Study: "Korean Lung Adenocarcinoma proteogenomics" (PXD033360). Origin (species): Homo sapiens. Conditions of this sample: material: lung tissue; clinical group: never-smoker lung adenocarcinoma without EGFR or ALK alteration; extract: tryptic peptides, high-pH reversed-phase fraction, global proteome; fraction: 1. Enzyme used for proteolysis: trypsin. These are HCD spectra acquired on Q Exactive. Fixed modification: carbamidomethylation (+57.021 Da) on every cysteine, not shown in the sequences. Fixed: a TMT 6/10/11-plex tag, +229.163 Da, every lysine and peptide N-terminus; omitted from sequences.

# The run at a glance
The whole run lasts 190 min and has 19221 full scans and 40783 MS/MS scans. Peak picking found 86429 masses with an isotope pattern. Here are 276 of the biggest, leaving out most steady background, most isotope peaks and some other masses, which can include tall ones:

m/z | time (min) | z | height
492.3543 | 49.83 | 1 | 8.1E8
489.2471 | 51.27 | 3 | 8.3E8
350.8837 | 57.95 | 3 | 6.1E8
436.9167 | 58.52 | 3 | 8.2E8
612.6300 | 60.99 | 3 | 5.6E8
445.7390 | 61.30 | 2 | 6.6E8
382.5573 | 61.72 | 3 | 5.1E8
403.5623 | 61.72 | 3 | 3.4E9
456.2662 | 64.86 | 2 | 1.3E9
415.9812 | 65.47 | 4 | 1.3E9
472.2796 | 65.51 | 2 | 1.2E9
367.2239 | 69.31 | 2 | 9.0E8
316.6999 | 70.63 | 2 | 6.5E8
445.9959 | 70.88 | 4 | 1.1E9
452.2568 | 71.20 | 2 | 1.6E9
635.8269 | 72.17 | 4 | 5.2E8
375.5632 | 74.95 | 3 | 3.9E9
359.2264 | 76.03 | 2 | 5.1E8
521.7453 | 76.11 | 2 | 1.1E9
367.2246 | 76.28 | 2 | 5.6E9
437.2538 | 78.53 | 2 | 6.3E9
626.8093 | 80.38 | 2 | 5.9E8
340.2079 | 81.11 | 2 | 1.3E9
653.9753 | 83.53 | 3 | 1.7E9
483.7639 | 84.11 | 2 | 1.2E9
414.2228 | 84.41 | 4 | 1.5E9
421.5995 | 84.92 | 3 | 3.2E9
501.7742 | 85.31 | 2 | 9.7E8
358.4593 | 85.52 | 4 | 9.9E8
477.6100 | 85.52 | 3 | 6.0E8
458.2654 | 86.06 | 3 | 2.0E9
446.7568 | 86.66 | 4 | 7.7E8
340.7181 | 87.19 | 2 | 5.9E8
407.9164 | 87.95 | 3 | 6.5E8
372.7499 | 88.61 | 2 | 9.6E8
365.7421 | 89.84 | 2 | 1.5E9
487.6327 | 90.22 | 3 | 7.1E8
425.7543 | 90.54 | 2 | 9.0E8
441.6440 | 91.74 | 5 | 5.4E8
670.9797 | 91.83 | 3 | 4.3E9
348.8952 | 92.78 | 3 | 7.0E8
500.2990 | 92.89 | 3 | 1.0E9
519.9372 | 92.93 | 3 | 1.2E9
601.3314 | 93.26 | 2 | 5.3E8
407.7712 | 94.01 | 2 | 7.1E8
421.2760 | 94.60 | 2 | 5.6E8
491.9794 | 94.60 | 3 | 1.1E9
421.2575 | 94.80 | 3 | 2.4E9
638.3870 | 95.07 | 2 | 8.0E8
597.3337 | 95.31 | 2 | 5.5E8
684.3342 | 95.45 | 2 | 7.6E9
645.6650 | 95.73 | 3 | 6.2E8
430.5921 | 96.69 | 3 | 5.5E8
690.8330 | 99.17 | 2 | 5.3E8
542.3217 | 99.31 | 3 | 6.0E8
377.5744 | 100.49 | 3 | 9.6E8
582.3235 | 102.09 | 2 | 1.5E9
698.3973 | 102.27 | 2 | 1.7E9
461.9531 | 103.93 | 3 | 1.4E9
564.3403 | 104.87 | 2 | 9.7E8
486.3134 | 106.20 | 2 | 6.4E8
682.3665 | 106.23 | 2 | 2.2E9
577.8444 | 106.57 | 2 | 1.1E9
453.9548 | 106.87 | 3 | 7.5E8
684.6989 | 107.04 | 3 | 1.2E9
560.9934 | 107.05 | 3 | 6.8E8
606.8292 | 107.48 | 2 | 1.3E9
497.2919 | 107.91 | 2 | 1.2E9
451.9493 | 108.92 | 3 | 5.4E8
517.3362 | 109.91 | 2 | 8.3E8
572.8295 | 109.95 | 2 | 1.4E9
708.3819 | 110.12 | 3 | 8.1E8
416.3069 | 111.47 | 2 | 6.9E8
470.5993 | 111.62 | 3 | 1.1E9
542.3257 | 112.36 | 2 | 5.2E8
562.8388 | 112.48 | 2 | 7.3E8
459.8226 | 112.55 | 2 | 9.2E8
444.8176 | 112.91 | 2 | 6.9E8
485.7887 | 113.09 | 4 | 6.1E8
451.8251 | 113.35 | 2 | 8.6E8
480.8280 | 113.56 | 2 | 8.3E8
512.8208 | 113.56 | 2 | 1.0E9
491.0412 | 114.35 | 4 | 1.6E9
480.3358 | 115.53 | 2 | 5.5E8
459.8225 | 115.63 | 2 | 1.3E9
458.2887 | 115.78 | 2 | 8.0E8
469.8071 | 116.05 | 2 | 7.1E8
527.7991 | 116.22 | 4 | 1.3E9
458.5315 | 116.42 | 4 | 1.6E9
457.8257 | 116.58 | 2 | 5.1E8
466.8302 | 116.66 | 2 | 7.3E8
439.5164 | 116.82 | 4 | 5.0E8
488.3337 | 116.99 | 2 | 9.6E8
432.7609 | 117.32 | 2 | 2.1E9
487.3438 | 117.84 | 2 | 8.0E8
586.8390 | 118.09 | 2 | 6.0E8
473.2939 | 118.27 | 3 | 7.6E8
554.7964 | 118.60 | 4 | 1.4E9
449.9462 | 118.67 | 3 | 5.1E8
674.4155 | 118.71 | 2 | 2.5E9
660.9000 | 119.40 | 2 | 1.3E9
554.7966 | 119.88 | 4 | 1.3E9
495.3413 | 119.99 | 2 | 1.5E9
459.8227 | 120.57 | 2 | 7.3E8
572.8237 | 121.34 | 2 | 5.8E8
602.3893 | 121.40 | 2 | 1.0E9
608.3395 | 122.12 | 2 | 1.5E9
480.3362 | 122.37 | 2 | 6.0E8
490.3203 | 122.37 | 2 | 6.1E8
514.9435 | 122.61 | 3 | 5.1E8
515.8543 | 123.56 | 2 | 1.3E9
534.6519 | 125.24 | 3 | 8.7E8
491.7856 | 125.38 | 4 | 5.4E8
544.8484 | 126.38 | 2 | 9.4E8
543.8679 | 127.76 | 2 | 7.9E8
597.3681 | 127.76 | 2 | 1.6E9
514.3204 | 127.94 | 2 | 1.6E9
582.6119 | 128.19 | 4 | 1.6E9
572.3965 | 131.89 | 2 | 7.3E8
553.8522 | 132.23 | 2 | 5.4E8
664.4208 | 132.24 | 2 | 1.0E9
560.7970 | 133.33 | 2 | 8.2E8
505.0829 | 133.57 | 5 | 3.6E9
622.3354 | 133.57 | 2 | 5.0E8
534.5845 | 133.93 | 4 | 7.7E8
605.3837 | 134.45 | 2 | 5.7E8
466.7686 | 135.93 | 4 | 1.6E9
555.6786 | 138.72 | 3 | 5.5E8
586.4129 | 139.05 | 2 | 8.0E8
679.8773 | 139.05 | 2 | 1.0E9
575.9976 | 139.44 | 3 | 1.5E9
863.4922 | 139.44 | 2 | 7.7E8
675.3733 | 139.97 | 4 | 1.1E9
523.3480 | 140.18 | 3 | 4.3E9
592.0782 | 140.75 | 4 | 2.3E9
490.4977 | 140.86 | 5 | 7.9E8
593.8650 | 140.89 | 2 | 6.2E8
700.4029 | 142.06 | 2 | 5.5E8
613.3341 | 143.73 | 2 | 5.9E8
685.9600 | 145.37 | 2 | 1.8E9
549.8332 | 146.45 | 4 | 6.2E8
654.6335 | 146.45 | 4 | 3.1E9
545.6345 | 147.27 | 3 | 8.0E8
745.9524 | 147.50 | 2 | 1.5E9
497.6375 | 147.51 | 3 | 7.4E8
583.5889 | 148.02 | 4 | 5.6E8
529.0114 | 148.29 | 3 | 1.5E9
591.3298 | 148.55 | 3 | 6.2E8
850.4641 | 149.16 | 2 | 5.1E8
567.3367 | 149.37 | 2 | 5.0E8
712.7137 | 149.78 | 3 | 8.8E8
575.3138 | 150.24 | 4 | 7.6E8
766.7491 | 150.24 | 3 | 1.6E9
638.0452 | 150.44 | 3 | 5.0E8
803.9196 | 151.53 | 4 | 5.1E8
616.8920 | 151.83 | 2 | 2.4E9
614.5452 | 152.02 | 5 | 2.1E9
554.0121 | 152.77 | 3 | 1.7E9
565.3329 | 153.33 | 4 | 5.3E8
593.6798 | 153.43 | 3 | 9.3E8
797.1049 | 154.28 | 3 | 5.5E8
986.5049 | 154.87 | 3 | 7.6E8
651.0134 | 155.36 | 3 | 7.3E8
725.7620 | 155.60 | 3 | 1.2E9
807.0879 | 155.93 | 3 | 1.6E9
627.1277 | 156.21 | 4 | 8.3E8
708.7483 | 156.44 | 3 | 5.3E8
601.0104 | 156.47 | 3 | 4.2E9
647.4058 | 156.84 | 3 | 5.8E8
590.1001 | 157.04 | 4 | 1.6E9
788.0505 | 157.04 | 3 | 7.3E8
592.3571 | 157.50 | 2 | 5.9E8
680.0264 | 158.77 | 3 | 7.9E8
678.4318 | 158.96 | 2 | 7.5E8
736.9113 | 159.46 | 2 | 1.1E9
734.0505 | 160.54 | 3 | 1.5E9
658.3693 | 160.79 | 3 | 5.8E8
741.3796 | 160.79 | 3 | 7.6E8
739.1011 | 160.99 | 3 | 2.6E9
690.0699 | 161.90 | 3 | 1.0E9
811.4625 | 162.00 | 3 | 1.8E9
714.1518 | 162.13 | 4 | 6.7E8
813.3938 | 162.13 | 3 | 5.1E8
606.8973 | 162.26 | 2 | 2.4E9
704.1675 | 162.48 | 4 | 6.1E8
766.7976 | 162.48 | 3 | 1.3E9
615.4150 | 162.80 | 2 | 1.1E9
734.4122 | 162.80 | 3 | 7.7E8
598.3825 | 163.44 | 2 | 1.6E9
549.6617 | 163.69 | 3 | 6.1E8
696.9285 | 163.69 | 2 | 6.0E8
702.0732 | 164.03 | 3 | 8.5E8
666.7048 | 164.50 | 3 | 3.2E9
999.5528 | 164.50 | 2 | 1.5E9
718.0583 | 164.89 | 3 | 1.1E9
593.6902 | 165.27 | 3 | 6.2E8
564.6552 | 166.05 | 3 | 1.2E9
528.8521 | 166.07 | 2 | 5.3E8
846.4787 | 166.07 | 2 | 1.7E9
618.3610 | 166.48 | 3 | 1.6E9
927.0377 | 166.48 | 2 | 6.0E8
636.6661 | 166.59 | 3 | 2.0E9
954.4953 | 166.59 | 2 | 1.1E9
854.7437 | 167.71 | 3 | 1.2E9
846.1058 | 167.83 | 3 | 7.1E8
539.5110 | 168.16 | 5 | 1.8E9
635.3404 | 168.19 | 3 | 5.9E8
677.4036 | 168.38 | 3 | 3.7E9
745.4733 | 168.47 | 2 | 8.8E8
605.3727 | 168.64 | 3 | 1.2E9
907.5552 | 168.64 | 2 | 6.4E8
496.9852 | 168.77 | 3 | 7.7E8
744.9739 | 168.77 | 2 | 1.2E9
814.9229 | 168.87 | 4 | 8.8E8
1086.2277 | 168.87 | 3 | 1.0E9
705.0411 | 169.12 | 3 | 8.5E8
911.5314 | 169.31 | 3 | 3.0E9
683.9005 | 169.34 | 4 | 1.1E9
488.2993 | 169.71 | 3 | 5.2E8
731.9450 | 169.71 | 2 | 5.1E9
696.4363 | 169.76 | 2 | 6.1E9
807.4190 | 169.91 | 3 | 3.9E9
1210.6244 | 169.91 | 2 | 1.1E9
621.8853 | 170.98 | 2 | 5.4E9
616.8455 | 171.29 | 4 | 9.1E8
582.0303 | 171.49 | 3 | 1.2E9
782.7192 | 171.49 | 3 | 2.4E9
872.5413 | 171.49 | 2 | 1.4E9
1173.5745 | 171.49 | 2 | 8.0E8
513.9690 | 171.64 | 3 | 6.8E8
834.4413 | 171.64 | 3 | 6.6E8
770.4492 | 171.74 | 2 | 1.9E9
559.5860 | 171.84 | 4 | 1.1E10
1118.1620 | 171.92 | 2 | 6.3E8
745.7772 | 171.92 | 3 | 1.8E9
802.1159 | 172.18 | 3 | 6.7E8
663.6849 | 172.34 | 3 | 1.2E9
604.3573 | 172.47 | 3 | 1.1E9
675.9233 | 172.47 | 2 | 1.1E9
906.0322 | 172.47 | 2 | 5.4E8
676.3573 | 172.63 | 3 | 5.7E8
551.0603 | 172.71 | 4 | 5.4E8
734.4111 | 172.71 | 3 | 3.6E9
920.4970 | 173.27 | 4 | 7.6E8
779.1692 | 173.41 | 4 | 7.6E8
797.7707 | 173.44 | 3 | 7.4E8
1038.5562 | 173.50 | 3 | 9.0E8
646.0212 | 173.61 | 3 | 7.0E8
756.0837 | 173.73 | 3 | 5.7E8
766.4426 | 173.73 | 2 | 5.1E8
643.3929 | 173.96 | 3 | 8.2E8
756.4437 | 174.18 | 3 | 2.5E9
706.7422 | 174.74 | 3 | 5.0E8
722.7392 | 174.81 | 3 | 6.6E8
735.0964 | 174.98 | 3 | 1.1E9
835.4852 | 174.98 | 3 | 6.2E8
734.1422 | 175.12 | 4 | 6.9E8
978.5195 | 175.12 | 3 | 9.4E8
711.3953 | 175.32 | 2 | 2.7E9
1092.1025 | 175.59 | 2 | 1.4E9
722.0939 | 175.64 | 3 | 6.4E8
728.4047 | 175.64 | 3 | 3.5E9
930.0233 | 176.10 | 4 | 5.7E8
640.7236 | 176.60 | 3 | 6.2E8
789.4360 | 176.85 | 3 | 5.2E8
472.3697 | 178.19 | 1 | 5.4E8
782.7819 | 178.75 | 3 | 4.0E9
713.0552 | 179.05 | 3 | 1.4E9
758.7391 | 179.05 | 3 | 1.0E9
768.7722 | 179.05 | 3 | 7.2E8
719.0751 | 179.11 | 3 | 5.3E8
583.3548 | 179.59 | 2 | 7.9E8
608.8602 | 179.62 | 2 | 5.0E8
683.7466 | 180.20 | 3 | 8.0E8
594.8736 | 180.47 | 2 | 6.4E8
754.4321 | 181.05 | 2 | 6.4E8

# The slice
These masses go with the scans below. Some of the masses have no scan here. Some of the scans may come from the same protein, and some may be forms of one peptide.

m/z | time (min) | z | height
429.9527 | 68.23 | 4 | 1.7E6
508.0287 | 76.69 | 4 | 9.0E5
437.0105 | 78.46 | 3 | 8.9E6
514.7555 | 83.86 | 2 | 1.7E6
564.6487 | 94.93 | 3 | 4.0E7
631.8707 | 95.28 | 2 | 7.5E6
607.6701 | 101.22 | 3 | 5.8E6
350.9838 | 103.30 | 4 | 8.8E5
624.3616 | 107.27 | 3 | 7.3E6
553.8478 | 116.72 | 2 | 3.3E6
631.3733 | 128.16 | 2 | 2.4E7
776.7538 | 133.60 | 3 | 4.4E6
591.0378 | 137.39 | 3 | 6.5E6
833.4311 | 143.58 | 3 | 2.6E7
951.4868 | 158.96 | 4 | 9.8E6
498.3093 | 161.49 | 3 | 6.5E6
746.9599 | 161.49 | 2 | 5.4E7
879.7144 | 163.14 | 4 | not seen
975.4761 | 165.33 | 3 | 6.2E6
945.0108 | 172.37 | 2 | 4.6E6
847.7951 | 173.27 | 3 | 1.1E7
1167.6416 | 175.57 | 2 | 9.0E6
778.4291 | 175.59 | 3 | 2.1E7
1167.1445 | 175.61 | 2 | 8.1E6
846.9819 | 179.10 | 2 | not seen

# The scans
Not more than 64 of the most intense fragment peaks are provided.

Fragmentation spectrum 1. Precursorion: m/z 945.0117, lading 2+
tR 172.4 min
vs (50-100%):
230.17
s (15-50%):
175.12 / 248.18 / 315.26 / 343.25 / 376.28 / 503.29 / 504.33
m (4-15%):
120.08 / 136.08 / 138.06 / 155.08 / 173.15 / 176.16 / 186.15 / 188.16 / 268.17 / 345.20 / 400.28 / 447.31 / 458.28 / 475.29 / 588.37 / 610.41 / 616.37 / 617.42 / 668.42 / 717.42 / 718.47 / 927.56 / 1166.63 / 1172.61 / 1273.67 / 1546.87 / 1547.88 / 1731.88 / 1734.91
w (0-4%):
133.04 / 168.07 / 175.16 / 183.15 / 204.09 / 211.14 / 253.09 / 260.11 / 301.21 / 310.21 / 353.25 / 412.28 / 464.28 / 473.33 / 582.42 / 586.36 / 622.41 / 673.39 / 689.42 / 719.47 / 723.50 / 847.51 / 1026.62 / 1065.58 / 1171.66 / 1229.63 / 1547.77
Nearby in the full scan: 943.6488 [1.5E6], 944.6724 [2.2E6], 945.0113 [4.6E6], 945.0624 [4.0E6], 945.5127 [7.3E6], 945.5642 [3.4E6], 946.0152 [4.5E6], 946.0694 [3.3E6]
Possible peptides:
1) LCITPLVCVLNSDR (confident)
Peak annotations: 133.04 = imm C(cam) | 175.12 = y1 | 230.17 = intact tag | 310.21 = int(PLV) | 315.26 = a1 | 343.25 = b1 | 475.29 = a2 | 503.29 = b2 | 588.37 = a3 | 616.37 = b3 | 689.42 = a4 | 717.42 = b4 | 927.56 = b6 | 1026.62 = b7 | 1172.61 = y10 | 1273.67 = y11
Likely also present: LPGLITSMETIGAK, 2+, precursor 945.06. Ions: 376.28 = y1 | 447.31 = y2 | 504.33 = y3 | 610.41 = b4 | 617.42 = y4 | 723.50 = b5 | 847.51 = y6 | 1065.58 = y8 | 1166.63 = y9 | 1171.66 = b9 | 1546.87 = y13

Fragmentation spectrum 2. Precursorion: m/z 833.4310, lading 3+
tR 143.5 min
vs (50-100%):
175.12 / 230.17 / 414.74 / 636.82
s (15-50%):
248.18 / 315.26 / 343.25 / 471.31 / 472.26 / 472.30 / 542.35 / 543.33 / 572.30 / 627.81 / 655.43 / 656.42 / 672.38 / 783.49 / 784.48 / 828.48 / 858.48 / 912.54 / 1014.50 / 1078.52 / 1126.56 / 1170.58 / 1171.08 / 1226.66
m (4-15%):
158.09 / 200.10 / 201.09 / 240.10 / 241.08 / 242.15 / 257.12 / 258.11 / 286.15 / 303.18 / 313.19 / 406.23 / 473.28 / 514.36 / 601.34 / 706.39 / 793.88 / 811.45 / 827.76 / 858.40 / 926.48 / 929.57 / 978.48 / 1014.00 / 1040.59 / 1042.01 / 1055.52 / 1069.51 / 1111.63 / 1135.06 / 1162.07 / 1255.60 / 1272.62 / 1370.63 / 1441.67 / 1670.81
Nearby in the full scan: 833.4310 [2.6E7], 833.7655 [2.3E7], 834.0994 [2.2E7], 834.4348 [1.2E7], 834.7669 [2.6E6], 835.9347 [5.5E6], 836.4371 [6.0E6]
Possible peptides:
1) IQ[Deamidated]ALQQQADEAEDRAQGLQR (possible)
2) IQALQQ[Deamidated]QADEAEDRAQGLQR (possible)
Peak annotations (first sequence): 158.09 = y1-NH3 | 175.12 = y1 | 200.10 = int(QA) | 201.09 = int(Q[Deamidated]A) | 230.17 = intact tag | 242.15 = int(LQ) | 257.12 = int(QQ) | 286.15 = y2-NH3 | 303.18 = y2 | 313.19 = int(ALQ) | 315.26 = a1 | 343.25 = b1 | 406.23 = y7-NH3^2+ | 414.74 = y7^2+ | 472.26 = y8^2+ | 472.30 = b2 | 473.28 = y4 | 543.33 = b3 | 572.30 = y10^2+ | 601.34 = y5 | 627.81 = y11-H2O^2+ | 636.82 = y11^2+ | 656.42 = b4 | 672.38 = y6 | 784.48 = b5 | 793.88 = y14^2+ | 811.45 = y7-NH3 | 827.76 = precursor-NH3^3+ | 828.48 = y7 | 912.54 = b6 | 926.48 = y8-NH3 | 978.48 = y17^2+ | 1014.00 = y18^2+ | 1014.50 = y18^2+ M+1 | 1040.59 = b7 | 1042.01 = b17^2+ | 1055.52 = y9-NH3 | 1069.51 = y19-H2O^2+ | 1078.52 = y19^2+ | 1111.63 = b8 | 1126.56 = y10-NH3 | 1226.66 = b9 | 1255.60 = y11-NH3 | 1272.62 = y11 | 1370.63 = y12-NH3 | 1441.67 = y13-NH3 | 1670.81 = b13

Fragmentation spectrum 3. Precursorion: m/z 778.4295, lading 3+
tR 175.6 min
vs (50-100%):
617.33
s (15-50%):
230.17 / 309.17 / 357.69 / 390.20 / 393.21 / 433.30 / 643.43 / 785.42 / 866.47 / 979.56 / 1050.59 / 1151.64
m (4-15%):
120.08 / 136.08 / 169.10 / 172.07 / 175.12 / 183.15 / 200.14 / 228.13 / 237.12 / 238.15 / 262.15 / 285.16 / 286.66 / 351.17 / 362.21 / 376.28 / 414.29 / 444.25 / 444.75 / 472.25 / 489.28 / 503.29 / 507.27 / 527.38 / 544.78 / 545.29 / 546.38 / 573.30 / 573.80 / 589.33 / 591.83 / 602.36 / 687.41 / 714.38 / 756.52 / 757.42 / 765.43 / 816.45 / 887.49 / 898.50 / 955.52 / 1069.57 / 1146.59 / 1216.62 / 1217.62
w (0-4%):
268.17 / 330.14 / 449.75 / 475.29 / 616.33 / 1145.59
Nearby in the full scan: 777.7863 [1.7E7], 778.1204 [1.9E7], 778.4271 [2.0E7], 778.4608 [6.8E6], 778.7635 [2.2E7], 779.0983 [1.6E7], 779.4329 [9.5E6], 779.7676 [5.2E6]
Possible peptides:
1) CLNPALGNLTALTYLNLSR (confident)
Peak annotations: 136.08 = imm Y | 169.10 = int(PA) | 172.07 = int(GN) | 175.12 = y1 | 200.14 = int(LN-CO) | 228.13 = int(LN) | 230.17 = intact tag | 262.15 = y2 | 285.16 = int(LGN) | 362.21 = a1 | 390.20 = b1 | 472.25 = y4-NH3 | 475.29 = a2 | 489.28 = y4 | 503.29 = b2 | 589.33 = a3 | 602.36 = y5 | 617.33 = b3 | 714.38 = b4 | 757.42 = a5 | 765.43 = y6 | 785.42 = b5 | 866.47 = y7 | 898.50 = b6 | 955.52 = b7 | 979.56 = y8 | 1050.59 = y9 | 1069.57 = b8 | 1151.64 = y10

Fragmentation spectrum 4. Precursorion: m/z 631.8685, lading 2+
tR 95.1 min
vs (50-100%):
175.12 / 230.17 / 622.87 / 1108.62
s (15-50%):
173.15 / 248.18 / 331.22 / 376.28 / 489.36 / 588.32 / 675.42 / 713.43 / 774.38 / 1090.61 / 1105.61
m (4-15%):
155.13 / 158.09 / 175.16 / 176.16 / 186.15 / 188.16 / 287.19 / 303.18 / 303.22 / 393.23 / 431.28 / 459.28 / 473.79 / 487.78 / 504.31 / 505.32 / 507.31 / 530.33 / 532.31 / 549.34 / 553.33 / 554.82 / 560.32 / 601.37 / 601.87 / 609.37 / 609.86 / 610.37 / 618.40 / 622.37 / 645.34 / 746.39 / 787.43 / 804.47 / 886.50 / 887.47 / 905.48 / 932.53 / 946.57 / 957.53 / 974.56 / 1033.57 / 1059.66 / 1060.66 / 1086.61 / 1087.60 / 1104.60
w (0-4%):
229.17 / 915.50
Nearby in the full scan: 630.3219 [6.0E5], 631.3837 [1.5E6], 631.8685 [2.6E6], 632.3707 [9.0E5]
Possible peptides:
1) TQEGELK (confident)
Peak annotations: 230.17 = intact tag | 303.22 = a1 | 331.22 = b1 | 376.28 = y1 | 431.28 = a2 | 459.28 = b2 | 489.36 = y2 | 560.32 = a3 | 588.32 = b3 | 618.40 = y3 | 622.87 = precursor-H2O^2+ | 645.34 = b4 | 675.42 = y4 | 746.39 = a5 | 774.38 = b5 | 804.47 = y5 | 887.47 = b6 | 915.50 = y6-NH3 | 932.53 = y6

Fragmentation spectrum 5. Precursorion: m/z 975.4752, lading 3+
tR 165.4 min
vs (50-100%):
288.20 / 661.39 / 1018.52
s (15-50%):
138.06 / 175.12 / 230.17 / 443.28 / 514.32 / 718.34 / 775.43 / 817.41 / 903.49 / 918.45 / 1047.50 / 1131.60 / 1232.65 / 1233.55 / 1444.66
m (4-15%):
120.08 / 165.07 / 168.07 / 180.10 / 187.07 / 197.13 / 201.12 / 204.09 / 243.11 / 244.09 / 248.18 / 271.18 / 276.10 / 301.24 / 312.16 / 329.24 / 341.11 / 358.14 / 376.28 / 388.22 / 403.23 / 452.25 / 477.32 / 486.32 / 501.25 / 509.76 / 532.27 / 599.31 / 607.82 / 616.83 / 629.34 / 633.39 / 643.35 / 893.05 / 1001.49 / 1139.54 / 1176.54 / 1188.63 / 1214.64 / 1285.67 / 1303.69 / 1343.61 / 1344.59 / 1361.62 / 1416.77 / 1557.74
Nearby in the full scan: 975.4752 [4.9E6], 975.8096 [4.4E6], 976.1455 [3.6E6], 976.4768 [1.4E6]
Possible peptides:
1) VNAFNQDITALM[Oxidation]QGEETVGEEDIR (confident)
Peak annotations: 120.08 = imm F | 175.12 = y1 | 187.07 = int(GE) | 201.12 = int(TV) | 230.17 = intact tag | 243.11 = int(NQ) | 244.09 = int(QD) | 271.18 = y2-NH3 | 276.10 = int(M[Oxidation]Q) | 288.20 = y2 | 301.24 = a1 | 329.24 = b1 | 358.14 = int(NQD) | 403.23 = y3 | 443.28 = b2 | 486.32 = a3 | 514.32 = b3 | 532.27 = y4 | 633.39 = a4 | 661.39 = b4 | 718.34 = y6 | 775.43 = b5 | 817.41 = y7 | 903.49 = b6 | 918.45 = y8 | 1001.49 = b7-NH3 | 1018.52 = b7 | 1047.50 = y9 | 1131.60 = b8 | 1176.54 = y10 | 1214.64 = b9-H2O | 1232.65 = b9 | 1233.55 = y11 | 1285.67 = b10-H2O | 1303.69 = b10 | 1343.61 = y12-H2O | 1344.59 = y12-NH3 | 1361.62 = y12 | 1416.77 = b11 | 1444.66 = y13-CH4SO | 1557.74 = y14-CH4SO

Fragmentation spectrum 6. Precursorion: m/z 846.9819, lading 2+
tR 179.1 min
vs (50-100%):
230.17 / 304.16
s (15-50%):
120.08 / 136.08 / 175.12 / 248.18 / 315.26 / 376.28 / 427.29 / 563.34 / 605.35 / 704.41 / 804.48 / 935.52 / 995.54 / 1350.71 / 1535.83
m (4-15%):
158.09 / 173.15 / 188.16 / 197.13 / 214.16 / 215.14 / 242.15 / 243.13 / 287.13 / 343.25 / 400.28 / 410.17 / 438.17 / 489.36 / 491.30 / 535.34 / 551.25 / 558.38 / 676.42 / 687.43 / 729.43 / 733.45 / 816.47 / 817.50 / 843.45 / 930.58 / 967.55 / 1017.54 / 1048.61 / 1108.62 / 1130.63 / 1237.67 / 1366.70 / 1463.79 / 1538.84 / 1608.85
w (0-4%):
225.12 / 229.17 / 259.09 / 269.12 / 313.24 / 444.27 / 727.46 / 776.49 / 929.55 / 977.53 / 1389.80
Possible peptides:
1) IGYLGAMLLLDER (confident)
Peak annotations: 136.08 = imm Y | 158.09 = y1-NH3 | 175.12 = y1 | 230.17 = intact tag | 242.15 = int(LGA) | 287.13 = y2-NH3 | 304.16 = y2 | 315.26 = a1 | 343.25 = b1 | 400.28 = b2 | 535.34 = a3 | 563.34 = b3 | 676.42 = b4 | 733.45 = b5 | 776.49 = a6 | 804.48 = b6 | 935.52 = b7 | 1017.54 = y9 | 1048.61 = b8 | 1130.63 = y10 | 1350.71 = y12 | 1389.80 = b11

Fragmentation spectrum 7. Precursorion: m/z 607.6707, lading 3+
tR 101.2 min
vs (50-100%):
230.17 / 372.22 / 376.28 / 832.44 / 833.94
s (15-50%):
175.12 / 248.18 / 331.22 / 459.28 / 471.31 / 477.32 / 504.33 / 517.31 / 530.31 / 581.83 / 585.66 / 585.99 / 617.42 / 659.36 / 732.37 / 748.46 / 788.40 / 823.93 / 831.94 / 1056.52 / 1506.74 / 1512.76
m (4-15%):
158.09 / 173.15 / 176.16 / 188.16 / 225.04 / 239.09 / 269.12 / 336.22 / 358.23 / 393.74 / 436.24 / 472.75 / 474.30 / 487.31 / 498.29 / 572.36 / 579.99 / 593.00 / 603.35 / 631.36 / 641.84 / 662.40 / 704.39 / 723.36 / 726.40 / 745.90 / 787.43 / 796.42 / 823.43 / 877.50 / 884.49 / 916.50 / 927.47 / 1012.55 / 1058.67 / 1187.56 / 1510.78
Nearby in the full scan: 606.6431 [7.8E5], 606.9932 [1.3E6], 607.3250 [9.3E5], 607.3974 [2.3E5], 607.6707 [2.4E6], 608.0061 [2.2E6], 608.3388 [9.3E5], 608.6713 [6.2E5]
Possible peptides:
1) TQAEEREMIQK (confident)
Peak annotations: 230.17 = intact tag | 331.22 = b1 | 376.28 = y1 | 459.28 = b2 | 472.75 = b6^2+ | 487.31 = y2-NH3 | 504.33 = y2 | 517.31 = y6^2+ | 530.31 = b3 | 581.83 = y7^2+ | 617.42 = y3 | 631.36 = a4 | 659.36 = b4 | 723.36 = b10^2+ | 745.90 = y10^2+ | 748.46 = y4 | 788.40 = b5 | 877.50 = y5 | 927.47 = b6-NH3 | 1056.52 = b7-NH3 | 1187.56 = b8-NH3

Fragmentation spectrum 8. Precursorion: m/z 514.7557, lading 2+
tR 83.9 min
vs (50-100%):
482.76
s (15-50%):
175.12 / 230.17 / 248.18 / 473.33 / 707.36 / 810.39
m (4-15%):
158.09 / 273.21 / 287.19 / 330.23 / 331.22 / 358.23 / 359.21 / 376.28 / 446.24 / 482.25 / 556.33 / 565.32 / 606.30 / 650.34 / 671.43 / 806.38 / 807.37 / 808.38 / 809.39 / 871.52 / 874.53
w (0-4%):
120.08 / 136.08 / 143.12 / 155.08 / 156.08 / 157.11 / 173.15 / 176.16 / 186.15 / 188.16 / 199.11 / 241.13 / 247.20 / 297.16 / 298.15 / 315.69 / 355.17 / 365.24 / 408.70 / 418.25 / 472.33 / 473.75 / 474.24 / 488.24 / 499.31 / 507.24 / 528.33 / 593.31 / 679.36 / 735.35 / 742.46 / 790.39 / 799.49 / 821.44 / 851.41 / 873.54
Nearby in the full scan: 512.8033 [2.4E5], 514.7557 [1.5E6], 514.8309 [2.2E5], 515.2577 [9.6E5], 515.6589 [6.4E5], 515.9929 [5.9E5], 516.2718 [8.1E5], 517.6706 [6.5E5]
Possible peptides:
1) ESFGGM[Oxidation]R (confident)
Peak annotations: 120.08 = imm F | 157.11 = y1-H2O | 158.09 = y1-NH3 | 175.12 = y1 | 230.17 = intact tag | 331.22 = a1 | 359.21 = b1 | 418.25 = a2 | 446.24 = b2 | 482.76 = precursor-CH4SO^2+ | 565.32 = a3 | 593.31 = b3 | 606.30 = y6-CH4SO | 650.34 = b4 | 679.36 = a5 | 707.36 = b5 | 790.39 = b6-CH4SO

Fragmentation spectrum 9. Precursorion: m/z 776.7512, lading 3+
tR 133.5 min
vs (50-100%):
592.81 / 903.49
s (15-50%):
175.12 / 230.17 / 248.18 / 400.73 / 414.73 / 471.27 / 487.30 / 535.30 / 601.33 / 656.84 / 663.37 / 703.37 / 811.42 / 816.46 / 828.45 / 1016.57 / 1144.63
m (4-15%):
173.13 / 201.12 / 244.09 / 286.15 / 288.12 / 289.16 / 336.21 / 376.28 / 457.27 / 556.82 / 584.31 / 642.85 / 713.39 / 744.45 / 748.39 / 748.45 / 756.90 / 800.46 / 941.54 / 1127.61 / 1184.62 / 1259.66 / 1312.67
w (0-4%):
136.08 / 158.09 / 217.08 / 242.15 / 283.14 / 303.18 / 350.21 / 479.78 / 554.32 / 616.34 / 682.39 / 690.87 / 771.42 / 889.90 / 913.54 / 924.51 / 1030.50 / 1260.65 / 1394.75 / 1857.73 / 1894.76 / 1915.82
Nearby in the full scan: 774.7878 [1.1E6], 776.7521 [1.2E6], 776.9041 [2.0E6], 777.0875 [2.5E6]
Possible peptides:
1) RGQQEIQDQLSLSEALQR (confident)
Peak annotations: 158.09 = y1-NH3 | 173.13 = int(LS-CO) | 175.12 = y1 | 201.12 = int(LS) | 217.08 = int(SE) | 230.17 = intact tag | 242.15 = int(IQ) | 244.09 = int(QD) | 286.15 = y2-NH3 | 288.12 = int(SEA) | 303.18 = y2 | 350.21 = b4^2+ | 414.73 = b5^2+ | 471.27 = b6^2+ | 487.30 = y4 | 535.30 = b7^2+ | 554.32 = b3-NH3 | 584.31 = b8-NH3^2+ | 592.81 = b8^2+ | 616.34 = y5 | 656.84 = b9^2+ | 682.39 = b4-NH3 | 703.37 = y6 | 713.39 = b10^2+ | 748.39 = b11-NH3^2+ | 756.90 = b11^2+ | 800.46 = a5 | 811.42 = b5-NH3 | 816.46 = y7 | 828.45 = b5 | 903.49 = y8 | 913.54 = a6 | 924.51 = b6-NH3 | 941.54 = b6 | 1016.57 = y9 | 1127.61 = y10-NH3 | 1144.63 = y10 | 1184.62 = b8 | 1259.66 = y11 | 1312.67 = b9

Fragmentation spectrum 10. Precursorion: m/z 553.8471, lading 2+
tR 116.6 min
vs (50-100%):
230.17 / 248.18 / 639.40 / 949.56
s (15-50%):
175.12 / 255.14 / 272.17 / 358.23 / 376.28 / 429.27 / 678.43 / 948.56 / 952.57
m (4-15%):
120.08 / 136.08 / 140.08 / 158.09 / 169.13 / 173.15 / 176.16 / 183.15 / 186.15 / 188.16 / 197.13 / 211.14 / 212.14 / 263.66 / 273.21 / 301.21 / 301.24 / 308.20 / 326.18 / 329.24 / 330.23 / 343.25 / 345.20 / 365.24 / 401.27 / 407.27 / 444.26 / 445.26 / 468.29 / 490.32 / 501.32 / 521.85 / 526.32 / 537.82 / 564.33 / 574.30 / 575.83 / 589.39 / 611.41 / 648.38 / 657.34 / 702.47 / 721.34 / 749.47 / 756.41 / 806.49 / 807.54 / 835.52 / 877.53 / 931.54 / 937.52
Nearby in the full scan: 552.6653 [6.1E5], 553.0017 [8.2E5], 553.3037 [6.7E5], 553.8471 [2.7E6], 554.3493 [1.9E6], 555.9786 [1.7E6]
Possible peptides:
1) AGAPLPVPR (confident)
Peak annotations: 158.09 = y1-NH3 | 169.13 = int(PV-CO) | 175.12 = y1 | 183.15 = int(PL-CO) | 197.13 = int(PV) | 211.14 = int(PL) | 230.17 = intact tag | 255.14 = y2-NH3 | 272.17 = y2 | 273.21 = a1 | 301.21 = b1 | 308.20 = int(PLP) | 330.23 = a2 | 358.23 = b2 | 401.27 = a3 | 407.27 = int(PLPV) | 429.27 = b3 | 468.29 = y4 | 526.32 = b4 | 611.41 = a5 | 639.40 = b5 | 678.43 = y6 | 749.47 = y7 | 806.49 = y8 | 835.52 = b7

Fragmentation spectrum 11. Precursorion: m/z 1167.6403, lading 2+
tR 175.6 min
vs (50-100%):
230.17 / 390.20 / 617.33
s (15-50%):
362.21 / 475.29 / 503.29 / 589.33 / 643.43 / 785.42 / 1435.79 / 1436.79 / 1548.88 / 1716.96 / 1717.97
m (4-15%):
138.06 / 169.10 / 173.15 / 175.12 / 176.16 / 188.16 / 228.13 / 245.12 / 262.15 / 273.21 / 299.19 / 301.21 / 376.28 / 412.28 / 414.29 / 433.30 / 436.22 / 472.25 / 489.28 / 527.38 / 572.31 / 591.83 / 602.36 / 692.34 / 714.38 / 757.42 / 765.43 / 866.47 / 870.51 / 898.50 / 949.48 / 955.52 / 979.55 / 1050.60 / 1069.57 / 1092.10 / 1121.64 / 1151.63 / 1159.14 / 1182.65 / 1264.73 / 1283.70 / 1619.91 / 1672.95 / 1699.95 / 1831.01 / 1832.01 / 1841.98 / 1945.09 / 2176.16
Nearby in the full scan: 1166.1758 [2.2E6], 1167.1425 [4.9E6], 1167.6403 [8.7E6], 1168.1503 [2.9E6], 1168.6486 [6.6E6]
Possible peptides:
1) CLNPALGNLTALTYLNLSR at M+1 (probable)
Peak annotations: 169.10 = int(PA) | 175.12 = y1 | 228.13 = int(LN) | 230.17 = intact tag | 245.12 = y2-NH3 | 262.15 = y2 | 362.21 = a1 | 390.20 = b1 | 472.25 = y4-NH3 | 475.29 = a2 | 489.28 = y4 | 503.29 = b2 | 589.33 = a3 | 602.36 = y5 | 617.33 = b3 | 714.38 = b4 | 757.42 = a5 | 765.43 = y6 | 785.42 = b5 | 866.47 = y7 | 870.51 = a6 | 898.50 = b6 | 955.52 = b7 | 979.55 = y8 | 1050.60 = y9 | 1069.57 = b8 | 1151.63 = y10 | 1182.65 = b9 | 1264.73 = y11 | 1283.70 = b10 | 1435.79 = y13 | 1436.79 = y13 M+1 | 1548.88 = y14 | 1619.91 = y15 | 1699.95 = y16-NH3 | 1716.96 = y16 | 1717.97 = y16 M+1 | 1831.01 = y17 | 1832.01 = y17 M+1

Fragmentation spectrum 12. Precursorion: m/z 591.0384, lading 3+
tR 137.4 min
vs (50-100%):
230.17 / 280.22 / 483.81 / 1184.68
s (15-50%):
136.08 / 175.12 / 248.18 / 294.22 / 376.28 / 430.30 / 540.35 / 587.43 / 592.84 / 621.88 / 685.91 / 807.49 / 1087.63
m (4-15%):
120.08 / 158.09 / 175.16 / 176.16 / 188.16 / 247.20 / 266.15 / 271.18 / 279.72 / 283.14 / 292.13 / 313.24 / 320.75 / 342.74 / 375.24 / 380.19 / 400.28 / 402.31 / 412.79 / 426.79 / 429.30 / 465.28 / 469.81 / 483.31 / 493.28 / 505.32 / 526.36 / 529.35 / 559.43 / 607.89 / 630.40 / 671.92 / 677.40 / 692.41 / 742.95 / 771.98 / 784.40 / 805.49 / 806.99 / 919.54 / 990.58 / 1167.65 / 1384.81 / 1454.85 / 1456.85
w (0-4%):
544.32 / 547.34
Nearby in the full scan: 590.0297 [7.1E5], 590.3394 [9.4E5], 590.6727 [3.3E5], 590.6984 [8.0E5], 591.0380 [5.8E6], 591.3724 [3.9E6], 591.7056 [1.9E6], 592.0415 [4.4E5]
Possible peptides:
1) KPPANLYQIIR (confident)
Peak annotations: 136.08 = imm Y | 158.09 = y1-NH3 | 175.12 = y1 | 230.17 = intact tag | 266.15 = int(PPA) | 271.18 = y2-NH3 | 283.14 = int(PAN) | 292.13 = int(YQ) | 294.22 = b1^2+ | 342.74 = b2^2+ | 380.19 = int(PPAN) | 426.79 = b4^2+ | 483.81 = b5^2+ | 493.28 = int(PPANL) | 529.35 = y4 | 540.35 = b6^2+ | 544.32 = y9^2+ | 559.43 = a1 | 587.43 = b1 | 592.84 = y10^2+ | 621.88 = b7^2+ | 677.40 = b8-NH3^2+ | 685.91 = b8^2+ | 692.41 = y5 | 805.49 = y6 | 919.54 = y7 | 990.58 = y8 | 1087.63 = y9 | 1167.65 = y10-NH3 | 1184.68 = y10

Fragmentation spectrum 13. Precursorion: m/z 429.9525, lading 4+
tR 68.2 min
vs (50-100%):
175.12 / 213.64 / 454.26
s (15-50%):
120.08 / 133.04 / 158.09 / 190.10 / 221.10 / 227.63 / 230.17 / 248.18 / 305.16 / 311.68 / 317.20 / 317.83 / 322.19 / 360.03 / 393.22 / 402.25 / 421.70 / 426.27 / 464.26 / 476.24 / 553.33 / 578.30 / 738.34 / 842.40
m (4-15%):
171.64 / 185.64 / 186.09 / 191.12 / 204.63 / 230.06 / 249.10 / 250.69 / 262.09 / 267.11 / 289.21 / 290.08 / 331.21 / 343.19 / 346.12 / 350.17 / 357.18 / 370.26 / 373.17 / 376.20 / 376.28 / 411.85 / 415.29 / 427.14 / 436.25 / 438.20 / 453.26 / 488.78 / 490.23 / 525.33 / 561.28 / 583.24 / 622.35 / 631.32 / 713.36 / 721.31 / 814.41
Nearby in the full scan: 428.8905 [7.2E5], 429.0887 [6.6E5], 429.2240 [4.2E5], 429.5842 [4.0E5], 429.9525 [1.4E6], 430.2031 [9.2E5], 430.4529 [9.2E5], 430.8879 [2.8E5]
Possible peptides:
1) SHVCEHCNAAFR (confident)
Peak annotations: 120.08 = imm F | 133.04 = imm C(cam) | 158.09 = y1-NH3 | 175.12 = y1 | 186.09 = int(NA) | 227.63 = b2^2+ | 230.17 = intact tag | 249.10 = int(EH-H2O) | 262.09 = int(CE-CO) | 267.11 = int(EH) | 289.21 = a1 | 290.08 = int(CE) | 305.16 = y2-NH3 | 317.20 = b1 | 322.19 = y2 | 346.12 = int(CNA) | 357.18 = b4^2+ | 376.20 = y3-NH3 | 393.22 = y3 | 421.70 = b5^2+ | 426.27 = a2 | 427.14 = int(CEH) | 436.25 = b2-H2O | 438.20 = y7^2+ | 454.26 = b2 | 464.26 = y4 | 490.23 = b6^2+ | 525.33 = a3 | 553.33 = b3 | 561.28 = y5-NH3 | 578.30 = y5 | 713.36 = b4 | 721.31 = y6-NH3 | 738.34 = y6 | 814.41 = a5 | 842.40 = b5

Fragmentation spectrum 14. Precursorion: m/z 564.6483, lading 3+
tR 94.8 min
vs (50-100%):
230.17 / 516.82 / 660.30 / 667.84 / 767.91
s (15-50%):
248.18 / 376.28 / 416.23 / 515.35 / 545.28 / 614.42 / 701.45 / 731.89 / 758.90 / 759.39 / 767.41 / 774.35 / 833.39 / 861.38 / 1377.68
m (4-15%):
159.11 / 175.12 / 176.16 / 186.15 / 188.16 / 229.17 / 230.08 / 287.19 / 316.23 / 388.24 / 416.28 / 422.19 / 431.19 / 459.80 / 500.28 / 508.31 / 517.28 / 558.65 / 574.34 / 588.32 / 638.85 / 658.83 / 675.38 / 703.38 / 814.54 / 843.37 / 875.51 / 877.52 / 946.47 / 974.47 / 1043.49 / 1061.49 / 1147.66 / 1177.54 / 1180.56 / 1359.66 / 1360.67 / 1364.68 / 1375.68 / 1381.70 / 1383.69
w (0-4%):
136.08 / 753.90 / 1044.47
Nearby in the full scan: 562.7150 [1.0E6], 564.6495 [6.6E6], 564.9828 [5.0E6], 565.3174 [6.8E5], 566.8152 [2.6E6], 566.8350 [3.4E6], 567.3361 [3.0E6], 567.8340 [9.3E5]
Possible peptides:
1) GEEDNSLSVRK (confident)
Peak annotations: 230.08 = int(DN) | 230.17 = intact tag | 287.19 = b1 | 316.23 = y3^2+ | 376.28 = y1 | 388.24 = a2 | 416.23 = b2 | 416.28 = y5^2+ | 459.80 = y6^2+ | 508.31 = y7-NH3^2+ | 515.35 = y2-NH3 | 516.82 = y7^2+ | 517.28 = a3 | 545.28 = b3 | 558.65 = precursor-H2O^3+ | 574.34 = y8^2+ | 614.42 = y3-NH3 | 638.85 = y9^2+ | 658.83 = b10^2+ | 660.30 = b4 | 701.45 = y4-NH3 | 703.38 = y10^2+ | 774.35 = b5 | 814.54 = y5-NH3 | 833.39 = a6 | 843.37 = b6-H2O | 861.38 = b6 | 946.47 = a7 | 974.47 = b7 | 1043.49 = b8-H2O | 1044.47 = b8-NH3 | 1061.49 = b8 | 1147.66 = y8

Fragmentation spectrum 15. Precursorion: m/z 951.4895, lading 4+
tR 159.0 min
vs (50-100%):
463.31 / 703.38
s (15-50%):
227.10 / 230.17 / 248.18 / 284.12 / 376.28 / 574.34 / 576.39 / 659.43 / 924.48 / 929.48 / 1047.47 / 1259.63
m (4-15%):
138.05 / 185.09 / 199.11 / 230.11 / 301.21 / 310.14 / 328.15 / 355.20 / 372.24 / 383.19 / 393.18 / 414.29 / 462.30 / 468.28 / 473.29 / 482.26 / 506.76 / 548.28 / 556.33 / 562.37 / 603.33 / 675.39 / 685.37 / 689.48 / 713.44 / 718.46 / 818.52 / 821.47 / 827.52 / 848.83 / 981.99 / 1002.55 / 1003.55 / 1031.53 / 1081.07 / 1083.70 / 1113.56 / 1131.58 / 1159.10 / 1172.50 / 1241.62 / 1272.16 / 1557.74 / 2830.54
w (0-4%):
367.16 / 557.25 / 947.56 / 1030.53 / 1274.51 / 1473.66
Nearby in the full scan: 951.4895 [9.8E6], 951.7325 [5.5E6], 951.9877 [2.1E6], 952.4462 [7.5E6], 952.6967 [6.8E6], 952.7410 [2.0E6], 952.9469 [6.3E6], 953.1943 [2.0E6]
Possible peptides:
1) AATTEPETTQPEGVVVN[Deamidated]GREEEQTAEEILSK at M+1 (probable)
Peak annotations: 199.11 = int(EP-CO) | 227.10 = int(EP) | 230.11 = int(TQ) | 230.17 = intact tag | 284.12 = int(PEG) | 301.21 = b1 | 310.14 = int(TEP-H2O) | 328.15 = int(TEP) | 372.24 = b2 | 376.28 = y1 | 383.19 = int(PEGV) | 463.31 = y2 | 473.29 = b3 | 482.26 = int(PEGVV) | 556.33 = b4-H2O | 557.25 = int(PETTQ) | 574.34 = b4 | 576.39 = y3 | 675.39 = a5 | 685.37 = b5-H2O | 689.48 = y4 | 703.38 = b5 | 818.52 = y5 | 924.48 = y14^2+ | 929.48 = b7 | 947.56 = y6 | 981.99 = y15^2+ | 1030.53 = b8 | 1031.53 = y16^2+ | 1081.07 = y17^2+ | 1113.56 = b9-H2O | 1131.58 = b9 | 1159.10 = y19^2+ | 1241.62 = b10-H2O | 1259.63 = b10 | 1272.16 = y21^2+

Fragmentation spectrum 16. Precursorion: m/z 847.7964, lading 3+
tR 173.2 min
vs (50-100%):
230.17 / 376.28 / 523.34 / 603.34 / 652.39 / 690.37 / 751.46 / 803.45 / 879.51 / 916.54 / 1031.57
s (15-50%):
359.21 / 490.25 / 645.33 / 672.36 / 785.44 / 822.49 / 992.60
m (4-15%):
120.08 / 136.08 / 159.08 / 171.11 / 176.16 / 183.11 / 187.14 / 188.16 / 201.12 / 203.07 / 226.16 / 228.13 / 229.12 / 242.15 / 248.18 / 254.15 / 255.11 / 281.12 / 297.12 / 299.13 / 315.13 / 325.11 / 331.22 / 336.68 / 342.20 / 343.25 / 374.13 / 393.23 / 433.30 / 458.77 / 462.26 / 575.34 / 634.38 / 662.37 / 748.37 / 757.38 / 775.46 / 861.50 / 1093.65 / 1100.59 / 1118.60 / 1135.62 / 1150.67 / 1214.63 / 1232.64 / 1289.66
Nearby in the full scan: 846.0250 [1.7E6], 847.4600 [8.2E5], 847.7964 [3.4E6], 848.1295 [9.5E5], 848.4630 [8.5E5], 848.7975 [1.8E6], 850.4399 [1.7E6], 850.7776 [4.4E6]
Possible peptides:
1) EMISLLDSNGTGTLGAVEFK at M+1 (confident)
Peak annotations: 120.08 = imm F | 159.08 = int(GT) | 171.11 = int(LG) | 183.11 = int(IS-H2O) | 201.12 = int(IS) | 203.07 = int(DS) | 228.13 = int(GAV) | 229.12 = int(LD) | 230.17 = intact tag | 242.15 = int(LGA) | 331.22 = a1 | 342.20 = int(LLD) | 359.21 = b1 | 374.13 = int(DSNG) | 376.28 = y1 | 462.26 = a2 | 490.25 = b2 | 523.34 = y2 | 575.34 = a3 | 603.34 = b3 | 634.38 = y3-H2O | 652.39 = y3 | 662.37 = a4 | 672.36 = b4-H2O | 690.37 = b4 | 751.46 = y4 | 775.46 = a5 | 785.44 = b5-H2O | 803.45 = b5 | 822.49 = y5 | 861.50 = y6-H2O | 879.51 = y6 | 916.54 = b6 | 992.60 = y7 | 1031.57 = b7 | 1093.65 = y8 | 1100.59 = b8-H2O | 1118.60 = b8 | 1150.67 = y9 | 1214.63 = b9-H2O | 1232.64 = b9 | 1289.66 = b10

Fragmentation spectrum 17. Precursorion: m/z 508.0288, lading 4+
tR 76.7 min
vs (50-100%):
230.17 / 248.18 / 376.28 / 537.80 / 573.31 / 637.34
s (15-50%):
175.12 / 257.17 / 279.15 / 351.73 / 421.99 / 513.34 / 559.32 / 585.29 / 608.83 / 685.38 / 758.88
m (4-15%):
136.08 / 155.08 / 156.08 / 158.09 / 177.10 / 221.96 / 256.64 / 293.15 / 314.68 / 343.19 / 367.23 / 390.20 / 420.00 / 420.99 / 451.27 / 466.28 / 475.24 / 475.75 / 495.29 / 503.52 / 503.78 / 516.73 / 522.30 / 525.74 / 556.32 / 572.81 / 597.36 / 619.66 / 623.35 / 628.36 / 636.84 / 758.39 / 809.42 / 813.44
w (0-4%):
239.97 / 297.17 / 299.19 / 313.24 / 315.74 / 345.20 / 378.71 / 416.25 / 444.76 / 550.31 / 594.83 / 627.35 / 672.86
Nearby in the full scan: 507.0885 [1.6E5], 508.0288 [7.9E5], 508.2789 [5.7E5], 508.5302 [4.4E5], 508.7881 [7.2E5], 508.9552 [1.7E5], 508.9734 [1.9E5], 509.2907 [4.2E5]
Possible peptides:
1) KDEGEGAAGAGDHK (confident)
Peak annotations: 230.17 = intact tag | 257.17 = y2^2+ | 314.68 = y3^2+ | 343.19 = y4^2+ | 351.73 = b2^2+ | 376.28 = y1 | 378.71 = y5^2+ | 416.25 = b3^2+ | 444.76 = b4^2+ | 503.52 = precursor-H2O^4+ | 503.78 = precursor-NH3^4+ | 513.34 = y2 | 537.80 = b6^2+ | 573.31 = b7^2+ | 608.83 = b8^2+ | 628.36 = y3 | 637.34 = b9^2+ | 672.86 = b10^2+ | 685.38 = y4 | 758.88 = b12^2+ | 813.44 = y6

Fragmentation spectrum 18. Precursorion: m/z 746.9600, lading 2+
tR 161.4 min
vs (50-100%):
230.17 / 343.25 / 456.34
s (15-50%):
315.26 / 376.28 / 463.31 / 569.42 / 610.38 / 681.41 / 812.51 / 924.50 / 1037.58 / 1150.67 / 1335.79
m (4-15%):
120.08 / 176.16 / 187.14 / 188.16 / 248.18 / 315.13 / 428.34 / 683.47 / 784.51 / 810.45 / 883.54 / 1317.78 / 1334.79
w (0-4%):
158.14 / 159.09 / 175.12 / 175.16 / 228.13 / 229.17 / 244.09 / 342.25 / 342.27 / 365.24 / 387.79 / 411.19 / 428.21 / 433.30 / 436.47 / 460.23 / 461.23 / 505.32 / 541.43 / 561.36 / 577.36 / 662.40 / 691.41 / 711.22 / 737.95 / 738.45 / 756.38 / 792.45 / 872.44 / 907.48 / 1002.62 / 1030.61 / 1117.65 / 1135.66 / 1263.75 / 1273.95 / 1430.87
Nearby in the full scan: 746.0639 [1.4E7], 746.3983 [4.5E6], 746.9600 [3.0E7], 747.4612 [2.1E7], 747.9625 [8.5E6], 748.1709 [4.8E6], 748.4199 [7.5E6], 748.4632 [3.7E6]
Possible peptides:
1) ILLNEAFSK (confident)
Peak annotations: 120.08 = imm F | 228.13 = int(LN) | 230.17 = intact tag | 244.09 = int(NE) | 315.13 = int(NEA) | 315.26 = a1 | 343.25 = b1 | 376.28 = y1 | 428.21 = int(LNEA) | 428.34 = a2 | 456.34 = b2 | 463.31 = y2 | 541.43 = a3 | 569.42 = b3 | 610.38 = y3 | 681.41 = y4 | 683.47 = b4 | 737.95 = precursor-H2O^2+ | 738.45 = precursor-NH3^2+ | 784.51 = a5 | 792.45 = y5-H2O | 810.45 = y5 | 812.51 = b5 | 883.54 = b6 | 907.48 = y6-NH3 | 924.50 = y6 | 1002.62 = a7 | 1030.61 = b7 | 1037.58 = y7 | 1117.65 = b8 | 1150.67 = y8

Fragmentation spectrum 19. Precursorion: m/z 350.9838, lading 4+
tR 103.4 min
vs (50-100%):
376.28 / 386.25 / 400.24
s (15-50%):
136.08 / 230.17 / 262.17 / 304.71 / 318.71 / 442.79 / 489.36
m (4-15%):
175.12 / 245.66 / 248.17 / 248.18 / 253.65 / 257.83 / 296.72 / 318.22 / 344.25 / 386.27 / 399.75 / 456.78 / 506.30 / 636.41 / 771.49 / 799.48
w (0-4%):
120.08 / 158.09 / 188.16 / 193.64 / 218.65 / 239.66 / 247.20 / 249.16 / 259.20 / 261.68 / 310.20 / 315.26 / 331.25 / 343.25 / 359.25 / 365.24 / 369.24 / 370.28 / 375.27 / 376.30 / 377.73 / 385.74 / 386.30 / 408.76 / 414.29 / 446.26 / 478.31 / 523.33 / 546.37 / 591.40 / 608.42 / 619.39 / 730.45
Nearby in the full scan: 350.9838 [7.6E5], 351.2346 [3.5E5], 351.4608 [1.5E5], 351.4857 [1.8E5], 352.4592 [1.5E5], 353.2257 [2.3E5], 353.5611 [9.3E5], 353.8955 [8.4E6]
Possible peptides:
1) RHLYILK (possible)
2) RHLYLIK (possible)
Peak annotations (first sequence): 136.08 = imm Y | 193.64 = b1^2+ | 230.17 = intact tag | 253.65 = b2-NH3^2+ | 262.17 = b2^2+ | 310.20 = b3-NH3^2+ | 318.71 = b3^2+ | 359.25 = y1-NH3 | 376.28 = y1 | 386.27 = b1 | 400.24 = b4^2+ | 456.78 = b5^2+ | 489.36 = y2 | 506.30 = b2-NH3 | 523.33 = b2 | 608.42 = a3 | 619.39 = b3-NH3 | 636.41 = b3 | 771.49 = a4 | 799.48 = b4

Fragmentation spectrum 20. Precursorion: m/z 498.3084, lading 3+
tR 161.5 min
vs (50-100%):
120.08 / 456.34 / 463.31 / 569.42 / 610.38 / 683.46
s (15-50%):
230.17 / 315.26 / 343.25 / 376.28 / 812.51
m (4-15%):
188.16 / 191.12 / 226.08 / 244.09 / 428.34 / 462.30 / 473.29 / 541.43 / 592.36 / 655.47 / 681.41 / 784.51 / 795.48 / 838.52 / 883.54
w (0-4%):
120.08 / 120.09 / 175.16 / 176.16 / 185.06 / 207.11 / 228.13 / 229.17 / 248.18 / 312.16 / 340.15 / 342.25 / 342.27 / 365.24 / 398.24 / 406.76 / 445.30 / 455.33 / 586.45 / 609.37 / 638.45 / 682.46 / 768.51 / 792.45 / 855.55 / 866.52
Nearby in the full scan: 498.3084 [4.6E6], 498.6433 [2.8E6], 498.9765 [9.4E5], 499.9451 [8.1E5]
The same neutral mass as scan 18, at another charge and at about the same time. The peaks in common include scan 18's b3, b4, b5, b6, y1, y2, y3 and y4.
Possible peptides:
1) ILLNEAFSK (confident)
Peak annotations: 120.08 = imm F | 226.08 = int(NE-H2O) | 228.13 = int(LN) | 230.17 = intact tag | 244.09 = int(NE) | 315.26 = a1 | 343.25 = b1 | 376.28 = y1 | 428.34 = a2 | 445.30 = y2-H2O | 456.34 = b2 | 463.31 = y2 | 541.43 = a3 | 569.42 = b3 | 592.36 = y3-H2O | 610.38 = y3 | 655.47 = a4 | 681.41 = y4 | 683.46 = b4 | 784.51 = a5 | 792.45 = y5-H2O | 795.48 = b5-NH3 | 812.51 = b5 | 855.55 = a6 | 866.52 = b6-NH3 | 883.54 = b6

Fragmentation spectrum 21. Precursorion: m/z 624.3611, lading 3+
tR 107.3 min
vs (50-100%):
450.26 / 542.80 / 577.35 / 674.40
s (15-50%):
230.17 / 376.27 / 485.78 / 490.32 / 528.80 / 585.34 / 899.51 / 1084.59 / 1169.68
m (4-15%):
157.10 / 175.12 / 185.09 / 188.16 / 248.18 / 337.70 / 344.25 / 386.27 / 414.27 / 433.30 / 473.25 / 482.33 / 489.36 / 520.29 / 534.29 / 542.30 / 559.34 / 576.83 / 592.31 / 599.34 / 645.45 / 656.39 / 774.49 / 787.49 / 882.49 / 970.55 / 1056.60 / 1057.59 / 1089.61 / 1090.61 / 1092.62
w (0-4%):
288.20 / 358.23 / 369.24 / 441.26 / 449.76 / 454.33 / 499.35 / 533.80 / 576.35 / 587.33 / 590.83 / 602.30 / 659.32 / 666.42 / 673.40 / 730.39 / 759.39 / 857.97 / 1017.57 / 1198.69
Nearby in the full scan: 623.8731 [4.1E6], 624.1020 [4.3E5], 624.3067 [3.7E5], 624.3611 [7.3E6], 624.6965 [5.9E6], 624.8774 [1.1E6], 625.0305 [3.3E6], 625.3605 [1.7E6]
Possible peptides:
1) RIPSTDANLPSGGK (confident)
Peak annotations: 157.10 = int(PS-CO) | 185.09 = int(PS) | 230.17 = intact tag | 337.70 = y5^2+ | 376.27 = y1 | 386.27 = b1 | 433.30 = y2 | 441.26 = b6-H2O^2+ | 450.26 = b6^2+ | 482.33 = b2-NH3 | 485.78 = b7^2+ | 490.32 = y3 | 499.35 = b2 | 533.80 = b8-H2O^2+ | 534.29 = b8-NH3^2+ | 542.80 = b8^2+ | 559.34 = y4-H2O | 577.35 = y4 | 590.83 = b9-NH3^2+ | 599.34 = b9^2+ | 656.39 = y5-H2O | 666.42 = b4-NH3 | 674.40 = y5 | 787.49 = y6 | 882.49 = b6-NH3 | 899.51 = b6 | 970.55 = b7 | 1056.60 = a8 | 1084.59 = b8
Likely also present: QDEGVLK, 2+, precursor 623.87. Ions: 473.25 = b2 | 489.36 = y2 | 602.30 = b3 | 645.45 = y4 | 659.32 = b4 | 774.49 = y5

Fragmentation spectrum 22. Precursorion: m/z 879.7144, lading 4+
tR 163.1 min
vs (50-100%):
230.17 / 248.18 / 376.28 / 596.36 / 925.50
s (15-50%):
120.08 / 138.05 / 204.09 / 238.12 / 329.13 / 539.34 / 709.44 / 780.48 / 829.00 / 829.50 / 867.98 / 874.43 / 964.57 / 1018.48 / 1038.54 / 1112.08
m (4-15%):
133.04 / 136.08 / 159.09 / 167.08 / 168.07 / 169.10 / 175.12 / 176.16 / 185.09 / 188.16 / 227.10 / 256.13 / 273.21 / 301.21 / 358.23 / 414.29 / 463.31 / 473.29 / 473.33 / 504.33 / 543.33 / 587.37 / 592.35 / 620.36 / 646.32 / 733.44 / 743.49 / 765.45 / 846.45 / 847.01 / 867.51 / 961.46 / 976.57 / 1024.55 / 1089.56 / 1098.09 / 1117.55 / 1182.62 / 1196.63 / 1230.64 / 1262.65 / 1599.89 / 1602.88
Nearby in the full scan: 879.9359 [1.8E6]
Possible peptides:
1) QQCLDSGVLFKDPEFPACPSALGYK at M+1 (confident)
Peak annotations: 120.08 = imm F | 133.04 = imm C(cam) | 136.08 = imm Y | 167.08 = int(PS-H2O) | 169.10 = int(PA) | 185.09 = int(PS) | 227.10 = int(PE) | 230.17 = intact tag | 238.12 = int(PSA-H2O) | 256.13 = int(PSA) | 329.13 = int(PAC) | 358.23 = b1 | 376.28 = y1 | 473.29 = int(KD) | 539.34 = y2 | 596.36 = y3 | 620.36 = int(FKD) | 646.32 = b3 | 709.44 = y4 | 733.44 = int(LFKD) | 780.48 = y5 | 867.51 = y6 | 867.98 = b11^2+ | 874.43 = b5 | 925.50 = b12^2+ | 961.46 = b6 | 964.57 = y7 | 1018.48 = b7 | 1038.54 = b14^2+ | 1089.56 = a8 | 1112.08 = b15^2+ | 1117.55 = b8 | 1230.64 = b9

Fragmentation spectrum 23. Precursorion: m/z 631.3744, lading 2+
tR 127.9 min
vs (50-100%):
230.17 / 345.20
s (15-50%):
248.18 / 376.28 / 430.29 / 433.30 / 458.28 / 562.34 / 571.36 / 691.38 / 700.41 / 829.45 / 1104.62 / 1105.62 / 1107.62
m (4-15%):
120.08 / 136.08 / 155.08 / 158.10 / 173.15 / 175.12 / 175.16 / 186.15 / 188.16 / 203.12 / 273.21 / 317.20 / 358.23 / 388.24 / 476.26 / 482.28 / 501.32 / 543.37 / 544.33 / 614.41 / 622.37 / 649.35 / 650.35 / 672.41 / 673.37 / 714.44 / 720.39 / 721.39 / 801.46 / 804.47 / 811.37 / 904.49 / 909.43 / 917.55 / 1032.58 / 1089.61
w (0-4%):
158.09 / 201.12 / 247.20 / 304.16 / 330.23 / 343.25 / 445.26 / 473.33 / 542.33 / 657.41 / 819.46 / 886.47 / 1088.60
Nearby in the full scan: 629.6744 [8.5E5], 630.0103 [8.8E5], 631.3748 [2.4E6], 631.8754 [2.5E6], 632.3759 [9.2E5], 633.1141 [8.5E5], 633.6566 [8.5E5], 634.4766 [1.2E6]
Possible peptides:
1) DLLEEGK (confident)
Peak annotations: 230.17 = intact tag | 317.20 = a1 | 345.20 = b1 | 376.28 = y1 | 430.29 = a2 | 433.30 = y2 | 458.28 = b2 | 543.37 = a3 | 544.33 = y3-H2O | 562.34 = y3 | 571.36 = b3 | 622.37 = precursor-H2O^2+ | 672.41 = a4 | 673.37 = y4-H2O | 691.38 = y4 | 700.41 = b4 | 801.46 = a5 | 804.47 = y5 | 829.45 = b5 | 886.47 = b6 | 917.55 = y6

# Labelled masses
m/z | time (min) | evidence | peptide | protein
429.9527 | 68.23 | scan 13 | SHVCEHCNAAFR | ZNF148
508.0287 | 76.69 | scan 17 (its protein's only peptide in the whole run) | KDEGEGAAGAGDHK | AKAP12 (rests on one peptide)
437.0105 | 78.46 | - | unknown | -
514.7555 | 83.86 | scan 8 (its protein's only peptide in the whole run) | ESFGGM[Oxidation]R | CPSF1 (rests on one peptide)
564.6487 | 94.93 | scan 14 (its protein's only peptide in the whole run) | GEEDNSLSVRK | CD82 (rests on one peptide)
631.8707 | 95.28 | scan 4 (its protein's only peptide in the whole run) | TQEGELK | ZMYM4 (rests on one peptide)
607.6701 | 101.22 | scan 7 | TQAEEREMIQK | AP1G1
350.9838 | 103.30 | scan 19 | RHLYILK (I or L uncertain) | SLFN5 (or a close relative)
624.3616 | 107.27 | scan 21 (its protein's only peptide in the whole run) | RIPSTDANLPSGGK | RAB22A (rests on one peptide)
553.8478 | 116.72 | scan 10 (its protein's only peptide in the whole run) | AGAPLPVPR | GATA6 (rests on one peptide)
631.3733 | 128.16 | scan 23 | DLLEEGK | MX1
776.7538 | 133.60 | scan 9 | RGQQEIQDQLSLSEALQR | MX1
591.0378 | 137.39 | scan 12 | KPPANLYQIIR | CAPN8
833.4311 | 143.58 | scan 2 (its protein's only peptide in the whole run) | IQ[Deamidated]ALQQQADEAEDRAQGLQR (site uncertain) | TPM4 (rests on one peptide)
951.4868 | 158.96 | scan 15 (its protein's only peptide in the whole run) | AATTEPETTQPEGVVVN[Deamidated]GREEEQTAEEILSK at M+1 | ADD2 (rests on one peptide)
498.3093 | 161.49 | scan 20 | ILLNEAFSK | CAPN8
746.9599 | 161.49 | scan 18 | ILLNEAFSK | CAPN8
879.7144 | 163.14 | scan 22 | QQCLDSGVLFKDPEFPACPSALGYK at M+1 | CAPN8
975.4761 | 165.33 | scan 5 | VNAFNQDITALM[Oxidation]QGEETVGEEDIR | MX1
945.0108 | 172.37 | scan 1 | LCITPLVCVLNSDR | SLFN5
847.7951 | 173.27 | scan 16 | EMISLLDSNGTGTLGAVEFK at M+1 | CAPN8
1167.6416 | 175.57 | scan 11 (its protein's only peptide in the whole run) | CLNPALGNLTALTYLNLSR at M+1 | LRCH4 (rests on one peptide)
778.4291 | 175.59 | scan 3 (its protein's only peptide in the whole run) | CLNPALGNLTALTYLNLSR | LRCH4 (rests on one peptide)
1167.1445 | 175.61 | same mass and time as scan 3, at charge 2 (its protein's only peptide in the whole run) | CLNPALGNLTALTYLNLSR | LRCH4 (rests on one peptide)
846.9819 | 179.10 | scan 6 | IGYLGAMLLLDER | AP1G1

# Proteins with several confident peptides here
- Scans 1 and 19: 2 peptides of Schlafen family member 5 (SLFN5, Q08AF3). These scans cover residues 488-501 and 882-888 of its 891 residues. 1 of the peptides could also come from a close relative.
- Scans 5, 9 and 23: 3 peptides of Interferon-induced GTP-binding protein Mx1 (MX1, P20591). These scans cover residues 281-298, 311-317 and 379-402 of its 662 residues.
- Scans 6 and 7: 2 peptides of AP-1 complex subunit gamma-1 (AP1G1, O43747). These scans cover residues 19-29 and 84-96 of its 822 residues.
- Scans 12, 16, 18, 20 and 22: 4 peptides of Calpain-8 (CAPN8, A6NHC0). These scans cover residues 37-61, 219-229, 558-566 and 582-601 of its 703 residues.